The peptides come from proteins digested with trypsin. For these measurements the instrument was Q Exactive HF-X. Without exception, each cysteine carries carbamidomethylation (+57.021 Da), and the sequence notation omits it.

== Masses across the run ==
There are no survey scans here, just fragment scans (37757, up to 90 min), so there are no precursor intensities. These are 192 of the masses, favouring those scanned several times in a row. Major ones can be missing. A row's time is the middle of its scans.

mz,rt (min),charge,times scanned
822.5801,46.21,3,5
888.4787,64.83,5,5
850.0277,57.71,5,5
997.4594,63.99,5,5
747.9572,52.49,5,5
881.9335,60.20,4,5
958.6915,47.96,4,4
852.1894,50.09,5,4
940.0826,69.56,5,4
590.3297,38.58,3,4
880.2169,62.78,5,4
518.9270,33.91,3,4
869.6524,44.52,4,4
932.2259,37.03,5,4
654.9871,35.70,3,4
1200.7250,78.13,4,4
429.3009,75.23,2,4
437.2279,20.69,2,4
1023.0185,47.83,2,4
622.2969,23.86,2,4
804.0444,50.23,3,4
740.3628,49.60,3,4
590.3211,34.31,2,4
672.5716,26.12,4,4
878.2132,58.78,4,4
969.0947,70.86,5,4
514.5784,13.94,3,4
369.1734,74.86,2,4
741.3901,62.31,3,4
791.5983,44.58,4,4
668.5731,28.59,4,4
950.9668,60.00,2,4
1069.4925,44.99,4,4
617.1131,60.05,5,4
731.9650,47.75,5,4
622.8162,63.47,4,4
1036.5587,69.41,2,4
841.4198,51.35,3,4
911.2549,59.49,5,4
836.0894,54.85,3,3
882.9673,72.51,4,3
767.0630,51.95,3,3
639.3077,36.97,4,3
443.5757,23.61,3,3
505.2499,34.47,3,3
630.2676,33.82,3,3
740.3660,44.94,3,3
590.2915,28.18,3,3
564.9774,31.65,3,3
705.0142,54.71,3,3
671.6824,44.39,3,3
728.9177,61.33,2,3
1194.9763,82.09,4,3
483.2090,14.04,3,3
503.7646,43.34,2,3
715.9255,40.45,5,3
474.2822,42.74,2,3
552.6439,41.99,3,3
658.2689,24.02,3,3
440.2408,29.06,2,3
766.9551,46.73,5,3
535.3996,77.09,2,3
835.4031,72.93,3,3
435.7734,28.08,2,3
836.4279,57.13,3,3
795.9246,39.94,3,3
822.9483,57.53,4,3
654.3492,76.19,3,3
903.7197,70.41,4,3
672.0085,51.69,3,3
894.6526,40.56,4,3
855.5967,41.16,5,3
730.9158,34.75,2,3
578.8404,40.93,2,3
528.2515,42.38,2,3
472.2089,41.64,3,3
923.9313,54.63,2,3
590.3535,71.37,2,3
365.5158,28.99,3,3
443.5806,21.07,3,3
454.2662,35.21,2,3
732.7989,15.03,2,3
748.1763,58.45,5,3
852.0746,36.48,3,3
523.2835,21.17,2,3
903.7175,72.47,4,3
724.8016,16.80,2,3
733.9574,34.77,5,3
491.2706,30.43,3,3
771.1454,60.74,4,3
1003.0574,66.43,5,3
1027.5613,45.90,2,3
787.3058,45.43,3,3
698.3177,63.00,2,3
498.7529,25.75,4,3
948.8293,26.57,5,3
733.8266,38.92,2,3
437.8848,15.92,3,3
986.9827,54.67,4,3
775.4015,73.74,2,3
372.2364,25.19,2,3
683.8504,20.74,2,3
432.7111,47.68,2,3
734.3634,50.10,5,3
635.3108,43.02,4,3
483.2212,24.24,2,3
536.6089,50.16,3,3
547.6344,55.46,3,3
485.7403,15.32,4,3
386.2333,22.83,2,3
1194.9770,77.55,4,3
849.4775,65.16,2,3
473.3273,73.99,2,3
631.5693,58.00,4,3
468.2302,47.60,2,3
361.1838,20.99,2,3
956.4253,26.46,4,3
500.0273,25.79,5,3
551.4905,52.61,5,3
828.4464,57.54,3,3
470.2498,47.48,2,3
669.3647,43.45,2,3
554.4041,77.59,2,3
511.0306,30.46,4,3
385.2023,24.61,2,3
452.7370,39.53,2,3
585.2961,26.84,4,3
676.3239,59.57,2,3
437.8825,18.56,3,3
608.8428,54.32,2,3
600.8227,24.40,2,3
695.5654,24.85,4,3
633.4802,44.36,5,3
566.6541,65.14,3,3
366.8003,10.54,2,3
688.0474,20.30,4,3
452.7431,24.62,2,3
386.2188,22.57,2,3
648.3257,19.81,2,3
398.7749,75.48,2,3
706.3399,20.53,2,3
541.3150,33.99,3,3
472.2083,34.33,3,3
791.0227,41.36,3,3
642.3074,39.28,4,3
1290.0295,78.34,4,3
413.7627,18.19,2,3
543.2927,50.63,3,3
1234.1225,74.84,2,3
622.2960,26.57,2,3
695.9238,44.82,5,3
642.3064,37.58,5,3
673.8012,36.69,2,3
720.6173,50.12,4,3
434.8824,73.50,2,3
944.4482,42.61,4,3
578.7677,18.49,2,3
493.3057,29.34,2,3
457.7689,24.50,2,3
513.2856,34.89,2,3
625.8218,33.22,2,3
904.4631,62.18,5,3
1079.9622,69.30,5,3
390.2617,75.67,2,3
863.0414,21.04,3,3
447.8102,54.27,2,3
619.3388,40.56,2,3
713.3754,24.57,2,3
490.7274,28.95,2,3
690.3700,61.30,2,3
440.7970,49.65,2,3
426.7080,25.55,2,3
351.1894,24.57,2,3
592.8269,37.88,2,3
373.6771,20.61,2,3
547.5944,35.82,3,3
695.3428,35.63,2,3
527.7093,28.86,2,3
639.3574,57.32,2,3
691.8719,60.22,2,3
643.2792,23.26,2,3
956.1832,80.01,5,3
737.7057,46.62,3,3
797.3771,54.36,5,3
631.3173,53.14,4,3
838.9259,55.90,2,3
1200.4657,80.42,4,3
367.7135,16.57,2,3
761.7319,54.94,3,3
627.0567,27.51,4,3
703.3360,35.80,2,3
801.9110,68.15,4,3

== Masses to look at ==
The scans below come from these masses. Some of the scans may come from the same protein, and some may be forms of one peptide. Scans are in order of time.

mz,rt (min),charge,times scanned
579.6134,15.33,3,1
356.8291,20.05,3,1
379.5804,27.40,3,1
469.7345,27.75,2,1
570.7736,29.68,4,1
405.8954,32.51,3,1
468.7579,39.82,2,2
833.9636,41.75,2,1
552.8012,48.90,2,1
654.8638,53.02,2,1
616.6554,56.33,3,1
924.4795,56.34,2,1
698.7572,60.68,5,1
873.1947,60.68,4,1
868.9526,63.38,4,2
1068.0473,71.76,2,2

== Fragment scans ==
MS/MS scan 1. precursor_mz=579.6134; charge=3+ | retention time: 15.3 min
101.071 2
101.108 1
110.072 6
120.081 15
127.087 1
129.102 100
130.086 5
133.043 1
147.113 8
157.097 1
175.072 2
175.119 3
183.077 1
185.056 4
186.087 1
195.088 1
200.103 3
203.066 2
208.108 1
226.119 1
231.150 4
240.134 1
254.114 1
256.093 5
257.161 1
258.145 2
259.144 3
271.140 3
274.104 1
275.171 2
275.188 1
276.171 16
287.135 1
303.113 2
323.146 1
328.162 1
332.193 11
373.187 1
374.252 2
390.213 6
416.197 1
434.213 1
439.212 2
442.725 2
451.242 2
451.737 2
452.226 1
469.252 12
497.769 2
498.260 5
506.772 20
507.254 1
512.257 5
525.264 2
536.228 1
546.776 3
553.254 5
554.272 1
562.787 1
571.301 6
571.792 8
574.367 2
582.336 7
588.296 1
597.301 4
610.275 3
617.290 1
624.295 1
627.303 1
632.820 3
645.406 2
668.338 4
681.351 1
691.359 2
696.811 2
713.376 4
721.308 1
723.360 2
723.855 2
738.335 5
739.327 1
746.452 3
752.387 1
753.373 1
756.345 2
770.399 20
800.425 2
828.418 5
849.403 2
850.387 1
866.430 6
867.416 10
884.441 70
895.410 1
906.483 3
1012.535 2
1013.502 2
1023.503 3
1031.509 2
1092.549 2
Interpreted peaks: 101.071 (immonium Q), 101.108 (immonium K), 133.043 (immonium C(cam)), 175.072 (a2), 175.119 (y1), 185.056 (b2-H2O), 203.066 (b2), 256.093 (b3-H2O), 274.104 (b3), 374.252 (y3), 512.257 (y15^3), 546.776 (y10^2), 574.367 (y5), 588.296 (y11-H2O^2), 597.301 (y11^2), 632.820 (y12^2), 645.406 (y6), 668.338 (y13^2), 723.360 (y14-H2O^2), 723.855 (y14-NH3^2), 746.452 (y7), 906.483 (y8), 1092.549 (y10)
Candidate peptides:
#1 DSAQAATGECTATVAKR (prob. 90%)
Further peaks fit a co-eluting peptide: FKNGMLHGQK [z=2] - 147.113 (y1), 275.171 (y2), 276.171 (b2), 332.193 (y3), 390.213 (b3), 469.252 (y4), 582.336 (y5), 691.359 (b6), 713.376 (y6), 770.399 (y7), 828.418 (b7), 884.441 (y8), 1012.535 (y9), 1013.502 (b9)

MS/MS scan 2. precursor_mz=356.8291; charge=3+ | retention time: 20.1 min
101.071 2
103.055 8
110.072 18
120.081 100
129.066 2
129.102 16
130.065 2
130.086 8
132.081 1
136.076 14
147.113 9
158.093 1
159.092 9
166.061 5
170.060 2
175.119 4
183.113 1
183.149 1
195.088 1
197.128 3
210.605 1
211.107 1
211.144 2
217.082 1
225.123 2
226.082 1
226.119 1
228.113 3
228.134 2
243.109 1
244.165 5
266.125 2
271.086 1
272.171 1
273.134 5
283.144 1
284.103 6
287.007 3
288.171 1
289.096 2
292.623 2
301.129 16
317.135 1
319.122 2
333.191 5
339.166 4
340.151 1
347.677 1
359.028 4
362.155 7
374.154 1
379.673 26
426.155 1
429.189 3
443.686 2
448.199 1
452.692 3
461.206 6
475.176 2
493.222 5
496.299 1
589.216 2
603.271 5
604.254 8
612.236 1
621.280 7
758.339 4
Interpreted peaks: 101.071 (immonium Q), 110.072 (immonium H), 120.081 (immonium F), 129.102 (y1-H2O), 130.086 (y1-NH3), 136.076 (immonium Y), 147.113 (y1), 159.092 (immonium W), 266.125 (internal HQ), 273.134 (internal YH-CO), 283.144 (a2), 289.096 (internal QC), 301.129 (internal YH), 333.191 (y2), 379.673 (y5^2), 426.155 (internal HQC), 429.189 (internal YHQ), 448.199 (b3), 452.692 (y6-NH3^2), 461.206 (y6^2), 475.176 (internal QCW), 493.222 (y3), 589.216 (internal YHQC), 603.271 (y4-H2O), 604.254 (y4-NH3), 612.236 (internal HQCW), 621.280 (y4), 758.339 (y5)
Candidate peptides:
#1 FYHQCWK (prob. 99%)

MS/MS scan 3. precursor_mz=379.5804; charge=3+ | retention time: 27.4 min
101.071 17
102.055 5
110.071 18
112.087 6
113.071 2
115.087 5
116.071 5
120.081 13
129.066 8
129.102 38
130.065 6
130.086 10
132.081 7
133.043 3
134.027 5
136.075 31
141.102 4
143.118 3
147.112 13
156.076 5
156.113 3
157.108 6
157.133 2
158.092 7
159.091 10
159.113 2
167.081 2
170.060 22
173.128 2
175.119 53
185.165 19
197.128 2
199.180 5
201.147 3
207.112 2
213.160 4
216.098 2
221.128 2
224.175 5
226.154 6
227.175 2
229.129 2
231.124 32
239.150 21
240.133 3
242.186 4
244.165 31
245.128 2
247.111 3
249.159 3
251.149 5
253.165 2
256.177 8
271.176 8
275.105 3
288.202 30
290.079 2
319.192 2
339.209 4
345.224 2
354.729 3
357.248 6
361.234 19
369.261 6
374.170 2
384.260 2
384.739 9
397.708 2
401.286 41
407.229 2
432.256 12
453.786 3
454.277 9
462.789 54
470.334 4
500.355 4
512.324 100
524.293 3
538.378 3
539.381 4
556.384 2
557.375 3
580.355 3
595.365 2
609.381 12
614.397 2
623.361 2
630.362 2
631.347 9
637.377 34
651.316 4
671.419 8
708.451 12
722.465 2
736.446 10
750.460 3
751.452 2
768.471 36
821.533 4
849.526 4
Interpreted peaks: 112.087 (immonium R-NH3), 157.108 (y1-H2O), 158.092 (y1-NH3), 175.119 (y1), 185.165 (a2), 199.180 (internal LL-CO), 201.147 (y3^2), 213.160 (b2), 227.175 (internal LL), 253.165 (b5-H2O^2), 256.177 (internal VR), 271.176 (y2-NH3), 288.202 (y2), 319.192 (b7^2), 369.261 (b3), 384.260 (y3-NH3), 384.739 (y8^2), 401.286 (y3), 454.277 (y9-NH3^2), 462.789 (y9^2), 500.355 (y4), 512.324 (y10^2), 557.375 (y5), 580.355 (b6), 609.381 (a7), 614.397 (y6), 637.377 (b7), 671.419 (y7), 708.451 (a8), 736.446 (b8), 751.452 (y8-NH3), 768.471 (y8), 821.533 (a9), 849.526 (b9)
Candidate peptides:
#1 LVRPGGGVLLR (prob. 99%)

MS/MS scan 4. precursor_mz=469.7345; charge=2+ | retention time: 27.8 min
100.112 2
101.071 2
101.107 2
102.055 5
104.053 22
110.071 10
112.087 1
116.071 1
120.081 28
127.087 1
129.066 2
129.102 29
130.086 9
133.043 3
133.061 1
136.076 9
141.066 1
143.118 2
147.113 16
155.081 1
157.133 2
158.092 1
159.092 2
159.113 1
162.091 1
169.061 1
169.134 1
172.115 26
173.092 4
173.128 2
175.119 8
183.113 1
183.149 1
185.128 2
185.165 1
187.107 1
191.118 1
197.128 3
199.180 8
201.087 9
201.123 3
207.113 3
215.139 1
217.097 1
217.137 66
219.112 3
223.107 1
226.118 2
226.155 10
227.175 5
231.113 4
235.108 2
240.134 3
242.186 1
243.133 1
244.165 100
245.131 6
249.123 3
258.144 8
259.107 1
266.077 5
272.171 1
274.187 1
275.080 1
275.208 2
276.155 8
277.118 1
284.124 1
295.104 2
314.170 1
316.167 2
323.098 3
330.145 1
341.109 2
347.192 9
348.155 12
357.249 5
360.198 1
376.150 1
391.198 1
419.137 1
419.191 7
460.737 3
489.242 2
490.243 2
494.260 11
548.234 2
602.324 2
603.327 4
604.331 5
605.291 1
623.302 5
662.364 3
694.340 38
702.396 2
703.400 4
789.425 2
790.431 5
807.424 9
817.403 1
Interpreted peaks: 101.107 (immonium K), 102.055 (immonium E), 104.053 (immonium M), 120.081 (immonium F), 129.102 (y1-H2O), 130.086 (y1-NH3), 147.113 (y1), 217.137 (a2), 245.131 (b2), 258.144 (y2-H2O), 276.155 (y2), 314.170 (internal IAE), 316.167 (b3), 330.145 (internal AEF-H2O), 347.192 (y3), 348.155 (internal AEF), 419.191 (internal AEFA), 494.260 (y4), 605.291 (y5-H2O), 623.302 (y5), 694.340 (y6), 807.424 (y7)
Candidate peptides:
#1 MIAEFAEK (prob. 99%)

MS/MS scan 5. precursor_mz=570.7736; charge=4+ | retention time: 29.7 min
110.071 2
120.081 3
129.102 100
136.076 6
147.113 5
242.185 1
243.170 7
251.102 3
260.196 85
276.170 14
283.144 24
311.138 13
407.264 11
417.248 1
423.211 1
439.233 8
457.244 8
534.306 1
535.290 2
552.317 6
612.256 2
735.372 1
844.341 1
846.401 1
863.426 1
Interpreted peaks: 110.071 (immonium H), 136.076 (immonium Y), 612.256 (y4), 844.341 (y6)
Candidate peptides:
#1 HLKTPENYPNAGLTMNYCR isolated at M+1 (prob. 50%)

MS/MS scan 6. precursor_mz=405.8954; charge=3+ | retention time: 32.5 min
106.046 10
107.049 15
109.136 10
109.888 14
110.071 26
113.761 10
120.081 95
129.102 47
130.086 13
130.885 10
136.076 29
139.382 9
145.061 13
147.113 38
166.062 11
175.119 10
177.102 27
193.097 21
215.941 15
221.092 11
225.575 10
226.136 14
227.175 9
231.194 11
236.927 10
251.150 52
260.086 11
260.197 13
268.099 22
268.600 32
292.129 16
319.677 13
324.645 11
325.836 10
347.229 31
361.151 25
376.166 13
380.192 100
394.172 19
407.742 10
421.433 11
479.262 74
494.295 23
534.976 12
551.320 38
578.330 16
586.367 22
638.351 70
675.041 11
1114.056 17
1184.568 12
Interpreted peaks: 110.071 (immonium H), 120.081 (immonium F), 129.102 (y1-H2O), 130.086 (y1-NH3), 145.061 (internal SG), 147.113 (y1), 251.150 (b2), 260.197 (y2), 292.129 (internal SGF), 319.677 (y6^2), 347.229 (y3), 380.192 (b3), 479.262 (b4), 494.295 (y4), 551.320 (y5), 578.330 (b5), 638.351 (y6)
Candidate peptides:
#1 LHEVVSGFSLK (prob. 99%)

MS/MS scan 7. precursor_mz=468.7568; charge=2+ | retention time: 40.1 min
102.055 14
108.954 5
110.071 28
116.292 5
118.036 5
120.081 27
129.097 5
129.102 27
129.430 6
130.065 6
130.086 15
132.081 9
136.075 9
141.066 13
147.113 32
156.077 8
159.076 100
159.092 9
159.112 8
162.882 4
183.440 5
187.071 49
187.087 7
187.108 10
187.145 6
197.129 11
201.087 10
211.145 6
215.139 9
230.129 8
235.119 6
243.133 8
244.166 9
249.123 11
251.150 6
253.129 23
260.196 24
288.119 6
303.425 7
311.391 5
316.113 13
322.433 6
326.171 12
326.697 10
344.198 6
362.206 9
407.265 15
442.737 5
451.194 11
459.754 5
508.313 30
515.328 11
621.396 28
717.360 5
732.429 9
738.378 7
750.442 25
Interpreted peaks: 102.055 (immonium E), 120.081 (immonium F), 129.102 (y1-H2O), 130.086 (y1-NH3), 147.113 (y1), 159.076 (a2), 187.071 (b2), 187.145 (internal IT-CO), 197.129 (internal IT-H2O), 201.087 (internal AE), 215.139 (internal IT), 243.133 (internal EI), 249.123 (internal TF), 260.196 (y2), 288.119 (a3), 316.113 (b3), 344.198 (internal ITF-H2O), 362.206 (internal ITF), 407.265 (y3), 459.754 (prec-H2O^2), 508.313 (y4), 621.396 (y5), 732.429 (y6-H2O), 750.442 (y6)
Candidate peptides:
#1 DAEITFIK (prob. 99%)

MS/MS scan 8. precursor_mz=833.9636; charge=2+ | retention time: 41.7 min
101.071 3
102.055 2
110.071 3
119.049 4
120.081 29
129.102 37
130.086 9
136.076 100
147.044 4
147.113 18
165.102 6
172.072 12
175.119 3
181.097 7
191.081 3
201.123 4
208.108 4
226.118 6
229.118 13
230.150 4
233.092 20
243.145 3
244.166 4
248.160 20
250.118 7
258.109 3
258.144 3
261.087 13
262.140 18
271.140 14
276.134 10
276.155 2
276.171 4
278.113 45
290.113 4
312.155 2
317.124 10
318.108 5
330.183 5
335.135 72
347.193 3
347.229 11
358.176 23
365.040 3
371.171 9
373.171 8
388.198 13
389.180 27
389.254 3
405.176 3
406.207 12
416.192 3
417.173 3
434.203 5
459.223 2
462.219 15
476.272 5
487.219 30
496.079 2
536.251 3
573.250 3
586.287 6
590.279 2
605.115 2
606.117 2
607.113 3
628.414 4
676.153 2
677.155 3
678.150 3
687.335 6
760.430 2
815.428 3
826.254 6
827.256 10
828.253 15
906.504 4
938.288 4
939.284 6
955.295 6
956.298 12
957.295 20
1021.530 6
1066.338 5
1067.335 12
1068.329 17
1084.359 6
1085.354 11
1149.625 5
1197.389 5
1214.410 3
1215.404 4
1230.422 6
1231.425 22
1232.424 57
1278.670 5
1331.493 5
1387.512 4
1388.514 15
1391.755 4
Interpreted peaks: 102.055 (immonium E), 120.081 (immonium F), 136.076 (immonium Y), 175.119 (y1), 276.171 (b2), 389.254 (b3), 628.414 (y6), 760.430 (y13^2), 906.504 (y8), 1021.530 (y9), 1149.625 (y10), 1278.670 (y11), 1391.755 (y12)
Candidate peptides:
#1 FKLEKDYDLVGALR (prob. 99%)

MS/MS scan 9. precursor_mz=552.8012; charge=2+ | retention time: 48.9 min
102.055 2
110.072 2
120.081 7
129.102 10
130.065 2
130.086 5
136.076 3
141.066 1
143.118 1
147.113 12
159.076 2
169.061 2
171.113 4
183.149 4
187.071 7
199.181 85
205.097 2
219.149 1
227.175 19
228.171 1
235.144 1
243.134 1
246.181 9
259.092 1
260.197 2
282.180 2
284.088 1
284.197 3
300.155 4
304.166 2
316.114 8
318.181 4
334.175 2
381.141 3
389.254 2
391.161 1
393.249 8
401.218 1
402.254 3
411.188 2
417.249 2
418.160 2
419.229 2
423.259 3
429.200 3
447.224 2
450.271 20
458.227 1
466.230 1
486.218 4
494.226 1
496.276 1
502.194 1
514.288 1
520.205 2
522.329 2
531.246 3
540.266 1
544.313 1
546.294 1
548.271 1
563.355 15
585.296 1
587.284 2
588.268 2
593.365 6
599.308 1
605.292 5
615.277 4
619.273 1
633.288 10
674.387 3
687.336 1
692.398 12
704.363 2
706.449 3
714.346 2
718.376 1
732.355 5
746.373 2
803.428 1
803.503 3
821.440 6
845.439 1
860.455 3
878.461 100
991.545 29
Interpreted peaks: 102.055 (a1), 129.102 (y1-H2O), 130.086 (y1-NH3), 136.076 (immonium Y), 147.113 (y1), 159.076 (a2), 169.061 (b2-H2O), 187.071 (b2), 260.197 (y2), 284.088 (b3-H2O), 381.141 (b4-H2O), 402.254 (y7^2), 423.259 (y3), 494.226 (b5-H2O), 522.329 (y4), 593.365 (y5), 706.449 (y6), 803.503 (y7)
Candidate peptides:
#1 EGDPLAVYLK (prob. 90%)
Further peaks fit a co-eluting peptide: ILGEELGFVK [z=2] - 227.175 (b2), 246.181 (y2), 284.197 (b3), 393.249 (y3), 450.271 (y4), 563.355 (y5), 692.398 (y6), 821.440 (y7), 878.461 (y8), 991.545 (y9)

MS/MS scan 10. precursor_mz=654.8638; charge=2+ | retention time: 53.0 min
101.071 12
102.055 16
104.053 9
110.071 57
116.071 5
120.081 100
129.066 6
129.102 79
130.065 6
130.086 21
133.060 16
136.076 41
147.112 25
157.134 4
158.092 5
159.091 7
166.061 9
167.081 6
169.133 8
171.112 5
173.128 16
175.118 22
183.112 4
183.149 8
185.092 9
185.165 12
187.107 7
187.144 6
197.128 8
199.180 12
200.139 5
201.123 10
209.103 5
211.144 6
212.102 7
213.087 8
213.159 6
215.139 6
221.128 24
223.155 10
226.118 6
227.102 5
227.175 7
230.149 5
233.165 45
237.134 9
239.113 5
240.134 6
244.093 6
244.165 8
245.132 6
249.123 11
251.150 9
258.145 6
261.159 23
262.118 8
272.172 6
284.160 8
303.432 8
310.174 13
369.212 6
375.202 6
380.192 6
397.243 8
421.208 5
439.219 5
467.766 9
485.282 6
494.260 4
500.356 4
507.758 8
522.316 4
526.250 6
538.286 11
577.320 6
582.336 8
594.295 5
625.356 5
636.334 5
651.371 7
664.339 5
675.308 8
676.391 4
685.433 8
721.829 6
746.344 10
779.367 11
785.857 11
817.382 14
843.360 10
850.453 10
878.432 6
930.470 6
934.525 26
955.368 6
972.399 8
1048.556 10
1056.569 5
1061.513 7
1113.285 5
Interpreted peaks: 102.055 (immonium E), 120.081 (immonium F), 129.102 (y1-H2O), 130.086 (y1-NH3), 136.076 (immonium Y), 147.112 (y1), 233.165 (a2), 261.159 (b2), 284.160 (internal PSV), 310.174 (y2), 375.202 (b3), 397.243 (internal PSVI), 421.208 (y3-H2O), 439.219 (y3), 467.766 (y8^2), 538.286 (y4), 625.356 (internal PSVIVE), 651.371 (y5), 934.525 (y8), 1048.556 (y9)
Candidate peptides:
#1 LFNPSVIVEYK (prob. 99%)

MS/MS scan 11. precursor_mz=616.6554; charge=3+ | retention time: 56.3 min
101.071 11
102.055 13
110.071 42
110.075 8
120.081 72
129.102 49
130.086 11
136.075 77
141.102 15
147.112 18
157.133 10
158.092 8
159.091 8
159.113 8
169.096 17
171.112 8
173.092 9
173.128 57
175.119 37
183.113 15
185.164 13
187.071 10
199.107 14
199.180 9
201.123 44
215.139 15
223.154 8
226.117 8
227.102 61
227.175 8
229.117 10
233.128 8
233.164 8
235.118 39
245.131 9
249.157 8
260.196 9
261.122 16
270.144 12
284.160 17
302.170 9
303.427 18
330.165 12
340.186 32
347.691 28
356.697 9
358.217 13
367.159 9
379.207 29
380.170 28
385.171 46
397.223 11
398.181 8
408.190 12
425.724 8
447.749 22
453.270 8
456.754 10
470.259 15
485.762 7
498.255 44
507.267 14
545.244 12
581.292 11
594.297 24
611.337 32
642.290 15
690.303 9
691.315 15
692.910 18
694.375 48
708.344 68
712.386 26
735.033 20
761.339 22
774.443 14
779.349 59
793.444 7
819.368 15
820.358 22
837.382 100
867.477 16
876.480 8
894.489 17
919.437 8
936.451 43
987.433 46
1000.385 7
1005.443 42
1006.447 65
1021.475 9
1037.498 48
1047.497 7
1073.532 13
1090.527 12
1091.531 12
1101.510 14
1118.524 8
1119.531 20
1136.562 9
Interpreted peaks: 101.071 (immonium Q), 102.055 (immonium E), 120.081 (immonium F), 141.102 (a2), 158.092 (y1-NH3), 169.096 (b2), 175.119 (y1), 270.144 (b3), 284.160 (internal TVT-H2O), 302.170 (internal TVT), 330.165 (internal TDI), 367.159 (b4-H2O), 379.207 (y3), 385.171 (b4), 470.259 (a5), 498.255 (b5), 507.267 (y4), 594.297 (y5), 611.337 (b6), 691.315 (y6-NH3), 694.375 (b7-H2O), 708.344 (y6), 712.386 (b7), 793.444 (b8-H2O), 819.368 (y7-H2O), 820.358 (y7-NH3), 837.382 (y7), 894.489 (b9-H2O), 936.451 (y8), 1037.498 (y9), 1119.531 (y10-NH3), 1136.562 (y10)
Candidate peptides:
#1 PATDILTVTVENSQGFR (prob. 99%)

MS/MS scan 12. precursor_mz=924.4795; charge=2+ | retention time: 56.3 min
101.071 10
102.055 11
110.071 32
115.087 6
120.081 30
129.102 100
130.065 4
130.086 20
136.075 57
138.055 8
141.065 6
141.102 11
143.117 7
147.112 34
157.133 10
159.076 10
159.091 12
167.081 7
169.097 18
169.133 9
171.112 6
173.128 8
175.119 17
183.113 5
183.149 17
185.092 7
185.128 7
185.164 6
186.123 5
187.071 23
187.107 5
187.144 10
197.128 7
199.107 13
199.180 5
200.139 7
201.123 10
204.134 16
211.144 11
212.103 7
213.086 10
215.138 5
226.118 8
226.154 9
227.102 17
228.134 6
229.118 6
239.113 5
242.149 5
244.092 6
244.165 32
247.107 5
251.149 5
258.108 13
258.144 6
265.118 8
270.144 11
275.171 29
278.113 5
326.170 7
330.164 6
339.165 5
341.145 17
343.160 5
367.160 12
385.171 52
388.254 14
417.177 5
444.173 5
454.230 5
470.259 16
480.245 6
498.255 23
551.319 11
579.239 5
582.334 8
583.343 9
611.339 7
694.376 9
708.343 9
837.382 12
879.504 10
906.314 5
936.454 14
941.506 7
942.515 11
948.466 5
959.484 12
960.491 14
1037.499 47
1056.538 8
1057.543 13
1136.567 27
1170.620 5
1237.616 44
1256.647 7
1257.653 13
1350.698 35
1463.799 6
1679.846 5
Same neutral mass as scan 11, in a different charge state and at about the same time. Shared peaks include scan 11's b5, b6, y1, y6, y7, y8, y9 and y10.
Interpreted peaks: 101.071 (immonium Q), 102.055 (immonium E), 120.081 (immonium F), 141.102 (a2), 169.097 (b2), 175.119 (y1), 242.149 (a3), 270.144 (b3), 330.164 (internal TDI), 343.160 (internal VEN), 367.160 (b4-H2O), 385.171 (b4), 470.259 (a5), 480.245 (b5-H2O), 498.255 (b5), 583.343 (a6), 611.339 (b6), 694.376 (b7-H2O), 708.343 (y6), 837.382 (y7), 936.454 (y8), 1037.499 (y9), 1136.567 (y10), 1237.616 (y11), 1350.698 (y12), 1679.846 (y15)
Candidate peptides:
#1 PATDILTVTVENSQGFR (prob. 99%)

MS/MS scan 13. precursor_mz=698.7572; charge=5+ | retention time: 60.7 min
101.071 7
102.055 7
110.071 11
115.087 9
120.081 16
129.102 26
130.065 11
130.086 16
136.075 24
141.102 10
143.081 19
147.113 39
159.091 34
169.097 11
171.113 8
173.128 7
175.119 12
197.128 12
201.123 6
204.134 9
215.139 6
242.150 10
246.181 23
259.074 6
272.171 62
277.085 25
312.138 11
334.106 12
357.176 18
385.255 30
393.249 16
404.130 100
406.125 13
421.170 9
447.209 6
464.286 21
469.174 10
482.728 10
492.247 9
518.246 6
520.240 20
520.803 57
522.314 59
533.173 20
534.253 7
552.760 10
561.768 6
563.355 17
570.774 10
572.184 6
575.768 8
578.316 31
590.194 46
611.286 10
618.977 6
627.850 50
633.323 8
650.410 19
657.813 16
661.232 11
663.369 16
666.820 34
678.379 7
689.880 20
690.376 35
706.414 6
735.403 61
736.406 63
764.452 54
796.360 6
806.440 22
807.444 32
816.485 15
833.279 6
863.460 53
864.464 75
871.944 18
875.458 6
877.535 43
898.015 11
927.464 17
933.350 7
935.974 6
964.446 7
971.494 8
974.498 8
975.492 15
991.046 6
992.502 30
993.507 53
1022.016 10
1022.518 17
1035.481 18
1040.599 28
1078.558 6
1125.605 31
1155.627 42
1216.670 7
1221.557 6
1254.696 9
Interpreted peaks: 101.071 (immonium Q), 102.055 (immonium E), 110.071 (immonium H), 120.081 (immonium F), 129.102 (y1-H2O), 130.086 (y1-NH3), 136.075 (immonium Y), 141.102 (a2), 147.113 (y1), 159.091 (immonium W), 169.097 (b2), 204.134 (y2), 447.209 (b10^2), 482.728 (b11^2), 518.246 (b12^2), 611.286 (b13^2), 706.414 (y6), 871.944 (y16^2), 927.464 (y17-NH3^2), 935.974 (y17^2), 964.446 (b11), 971.494 (y18^2), 1022.016 (y19^2), 1022.518 (y19^2 isotope), 1035.481 (b12), 1078.558 (y20^2), 1216.670 (y10), 1221.557 (b13)
Candidate peptides:
#1 APATEAGHSAAAWLLTAQGSGTHSPLYHFLLEGK (prob. 90%)

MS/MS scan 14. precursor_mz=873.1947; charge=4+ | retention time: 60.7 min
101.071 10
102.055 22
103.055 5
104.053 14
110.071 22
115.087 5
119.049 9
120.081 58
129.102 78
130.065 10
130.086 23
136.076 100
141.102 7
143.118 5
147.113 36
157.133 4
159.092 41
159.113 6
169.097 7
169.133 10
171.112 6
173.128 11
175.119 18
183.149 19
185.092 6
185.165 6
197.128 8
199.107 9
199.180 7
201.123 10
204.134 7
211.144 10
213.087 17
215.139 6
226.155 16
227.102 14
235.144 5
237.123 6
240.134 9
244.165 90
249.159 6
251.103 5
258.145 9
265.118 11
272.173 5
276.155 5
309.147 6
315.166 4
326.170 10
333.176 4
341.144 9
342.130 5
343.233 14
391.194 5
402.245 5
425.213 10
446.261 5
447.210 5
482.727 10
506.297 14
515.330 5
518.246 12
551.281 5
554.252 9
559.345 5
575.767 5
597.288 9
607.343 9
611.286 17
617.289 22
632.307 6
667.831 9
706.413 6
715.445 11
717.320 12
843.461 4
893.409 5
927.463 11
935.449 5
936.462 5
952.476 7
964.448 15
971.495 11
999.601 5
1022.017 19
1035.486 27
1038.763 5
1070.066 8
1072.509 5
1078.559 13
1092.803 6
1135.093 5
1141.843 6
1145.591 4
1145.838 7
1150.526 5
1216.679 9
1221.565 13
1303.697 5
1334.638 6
The same neutral mass as scan 13, at another charge and at about the same time. Shared peaks include scan 13's b13^2, y1, y2, y6, y10, y18^2, y19^2 and y20^2.
Interpreted peaks: 101.071 (immonium Q), 102.055 (immonium E), 110.071 (immonium H), 120.081 (immonium F), 129.102 (y1-H2O), 130.086 (y1-NH3), 136.076 (immonium Y), 141.102 (a2), 147.113 (y1), 159.092 (immonium W), 169.097 (b2), 183.149 (internal PL-CO), 185.092 (internal SP), 197.128 (internal LT-H2O), 204.134 (y2), 211.144 (internal PL), 215.139 (internal LT), 240.134 (b3), 315.166 (y3-H2O), 333.176 (y3), 446.261 (y4), 447.210 (b10^2), 482.727 (b11^2), 518.246 (b12^2), 559.345 (y5), 611.286 (b13^2), 667.831 (b14^2), 706.413 (y6), 893.409 (b10), 927.463 (y17-NH3^2), 964.448 (b11), 971.495 (y18^2), 1022.017 (y19^2), 1035.486 (b12), 1078.559 (y20^2), 1135.093 (y21^2), 1216.679 (y10), 1221.565 (b13), 1303.697 (y11), 1334.638 (b14)
Candidate peptides:
#1 APATEAGHSAAAWLLTAQGSGTHSPLYHFLLEGK (prob. 99%)

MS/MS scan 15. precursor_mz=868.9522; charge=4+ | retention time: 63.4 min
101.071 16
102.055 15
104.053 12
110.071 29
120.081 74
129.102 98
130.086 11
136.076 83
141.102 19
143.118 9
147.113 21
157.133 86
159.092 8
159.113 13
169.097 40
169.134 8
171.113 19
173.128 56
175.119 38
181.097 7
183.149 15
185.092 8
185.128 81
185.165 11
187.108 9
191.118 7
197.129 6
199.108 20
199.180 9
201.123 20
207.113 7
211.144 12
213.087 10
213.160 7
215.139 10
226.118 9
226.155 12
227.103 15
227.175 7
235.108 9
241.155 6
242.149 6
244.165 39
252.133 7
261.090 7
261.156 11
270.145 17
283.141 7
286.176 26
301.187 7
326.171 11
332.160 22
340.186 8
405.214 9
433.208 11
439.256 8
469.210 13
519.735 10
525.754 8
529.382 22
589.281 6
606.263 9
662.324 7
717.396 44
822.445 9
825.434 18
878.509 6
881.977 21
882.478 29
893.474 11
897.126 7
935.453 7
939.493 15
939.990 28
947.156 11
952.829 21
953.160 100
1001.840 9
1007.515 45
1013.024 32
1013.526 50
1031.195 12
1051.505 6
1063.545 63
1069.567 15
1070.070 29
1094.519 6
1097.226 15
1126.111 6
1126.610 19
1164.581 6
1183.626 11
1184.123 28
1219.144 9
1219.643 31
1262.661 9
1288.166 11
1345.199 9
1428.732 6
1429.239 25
Interpreted peaks: 110.071 (immonium H), 120.081 (immonium F), 136.076 (immonium Y), 157.133 (a2), 175.119 (y1), 185.128 (b2), 252.133 (internal TPA-H2O), 270.145 (internal TPA), 283.141 (internal PAN), 286.176 (b3), 332.160 (internal PAY), 433.208 (internal TPAY), 529.382 (y4), 606.263 (internal PANHAD), 717.396 (y12^2), 825.434 (y14^2), 878.509 (y7), 881.977 (y15^2), 882.478 (y15^2 isotope), 939.493 (y16^2), 939.990 (y16^2 isotope), 952.829 (y25^3), 1013.024 (y17^2), 1013.526 (y17^2 isotope), 1069.567 (y18^2), 1070.070 (y18^2 isotope), 1126.111 (y19^2), 1183.626 (y20^2), 1184.123 (y20^2 isotope), 1219.144 (y21^2), 1428.732 (y25^2)
Candidate peptides:
#1 AITPAYPANHADIIFDITDGNLRDSFDIIKR (prob. 99%)

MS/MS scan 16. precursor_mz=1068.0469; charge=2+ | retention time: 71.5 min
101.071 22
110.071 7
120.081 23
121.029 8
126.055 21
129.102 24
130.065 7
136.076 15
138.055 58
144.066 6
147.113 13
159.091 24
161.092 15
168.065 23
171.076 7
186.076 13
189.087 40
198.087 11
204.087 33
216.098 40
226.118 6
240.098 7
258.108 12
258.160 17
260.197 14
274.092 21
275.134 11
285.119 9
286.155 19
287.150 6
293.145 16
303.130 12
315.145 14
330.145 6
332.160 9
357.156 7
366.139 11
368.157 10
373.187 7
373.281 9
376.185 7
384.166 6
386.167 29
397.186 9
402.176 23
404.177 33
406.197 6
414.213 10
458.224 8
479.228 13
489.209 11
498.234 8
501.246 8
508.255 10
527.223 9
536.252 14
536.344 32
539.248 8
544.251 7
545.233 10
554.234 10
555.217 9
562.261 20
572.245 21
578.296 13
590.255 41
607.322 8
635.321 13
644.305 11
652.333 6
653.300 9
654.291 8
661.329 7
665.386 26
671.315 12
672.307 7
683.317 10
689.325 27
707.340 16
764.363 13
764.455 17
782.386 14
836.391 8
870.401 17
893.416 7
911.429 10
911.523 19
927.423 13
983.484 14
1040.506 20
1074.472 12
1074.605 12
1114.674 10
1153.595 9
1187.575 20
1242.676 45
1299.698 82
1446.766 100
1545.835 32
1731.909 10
Interpreted peaks: 101.071 (immonium Q), 120.081 (immonium F), 129.102 (y1-H2O), 136.076 (immonium Y), 147.113 (y1), 159.091 (immonium W), 161.092 (a2), 171.076 (b2-H2O), 189.087 (b2), 198.087 (internal SQ-H2O), 216.098 (internal SQ), 226.118 (internal GPA), 258.108 (b3-H2O), 258.160 (internal WV-CO), 260.197 (y2), 285.119 (internal SSQ-H2O), 286.155 (internal WV), 287.150 (internal QW-CO), 303.130 (internal SSQ), 315.145 (internal QW), 332.160 (internal PAY), 373.187 (internal FGPA), 373.281 (y3), 376.185 (a4), 384.166 (internal SQW-H2O), 386.167 (b4-H2O), 402.176 (internal SQW), 404.177 (b4), 406.197 (internal EYL), 414.213 (internal QWV), 479.228 (internal PAYF), 489.209 (internal SSQW), 501.246 (internal SQWV), 536.344 (y4), 539.248 (internal YFVE), 562.261 (a5), 572.245 (b5-H2O), 578.296 (internal PAYFV), 590.255 (b5), 661.329 (a6), 665.386 (y5), 671.315 (b6-H2O), 689.325 (b6), 707.340 (internal PAYFVE), 764.455 (y6), 836.391 (b7), 893.416 (b8), 911.523 (y7), 1242.676 (y10), 1299.698 (y11), 1446.766 (y12), 1545.835 (y13), 1731.909 (y14)
Candidate peptides:
#1 TSSQWVFGPAYFVEYLIK (prob. 99%)

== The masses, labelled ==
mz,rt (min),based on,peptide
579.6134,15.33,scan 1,DSAQAATGECTATVAKR
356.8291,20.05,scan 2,FYHQCWK
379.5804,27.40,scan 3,LVRPGGGVLLR
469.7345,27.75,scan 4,MIAEFAEK
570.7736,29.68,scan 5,HLKTPENYPNAGLTMNYCR isolated at M+1 (uncertain)
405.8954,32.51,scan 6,LHEVVSGFSLK
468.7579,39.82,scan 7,DAEITFIK
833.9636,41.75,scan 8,FKLEKDYDLVGALR
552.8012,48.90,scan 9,EGDPLAVYLK
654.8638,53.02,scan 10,LFNPSVIVEYK
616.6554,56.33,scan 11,PATDILTVTVENSQGFR
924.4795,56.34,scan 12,PATDILTVTVENSQGFR
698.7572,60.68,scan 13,APATEAGHSAAAWLLTAQGSGTHSPLYHFLLEGK
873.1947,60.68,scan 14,APATEAGHSAAAWLLTAQGSGTHSPLYHFLLEGK
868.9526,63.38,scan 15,AITPAYPANHADIIFDITDGNLRDSFDIIKR
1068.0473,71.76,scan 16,TSSQWVFGPAYFVEYLIK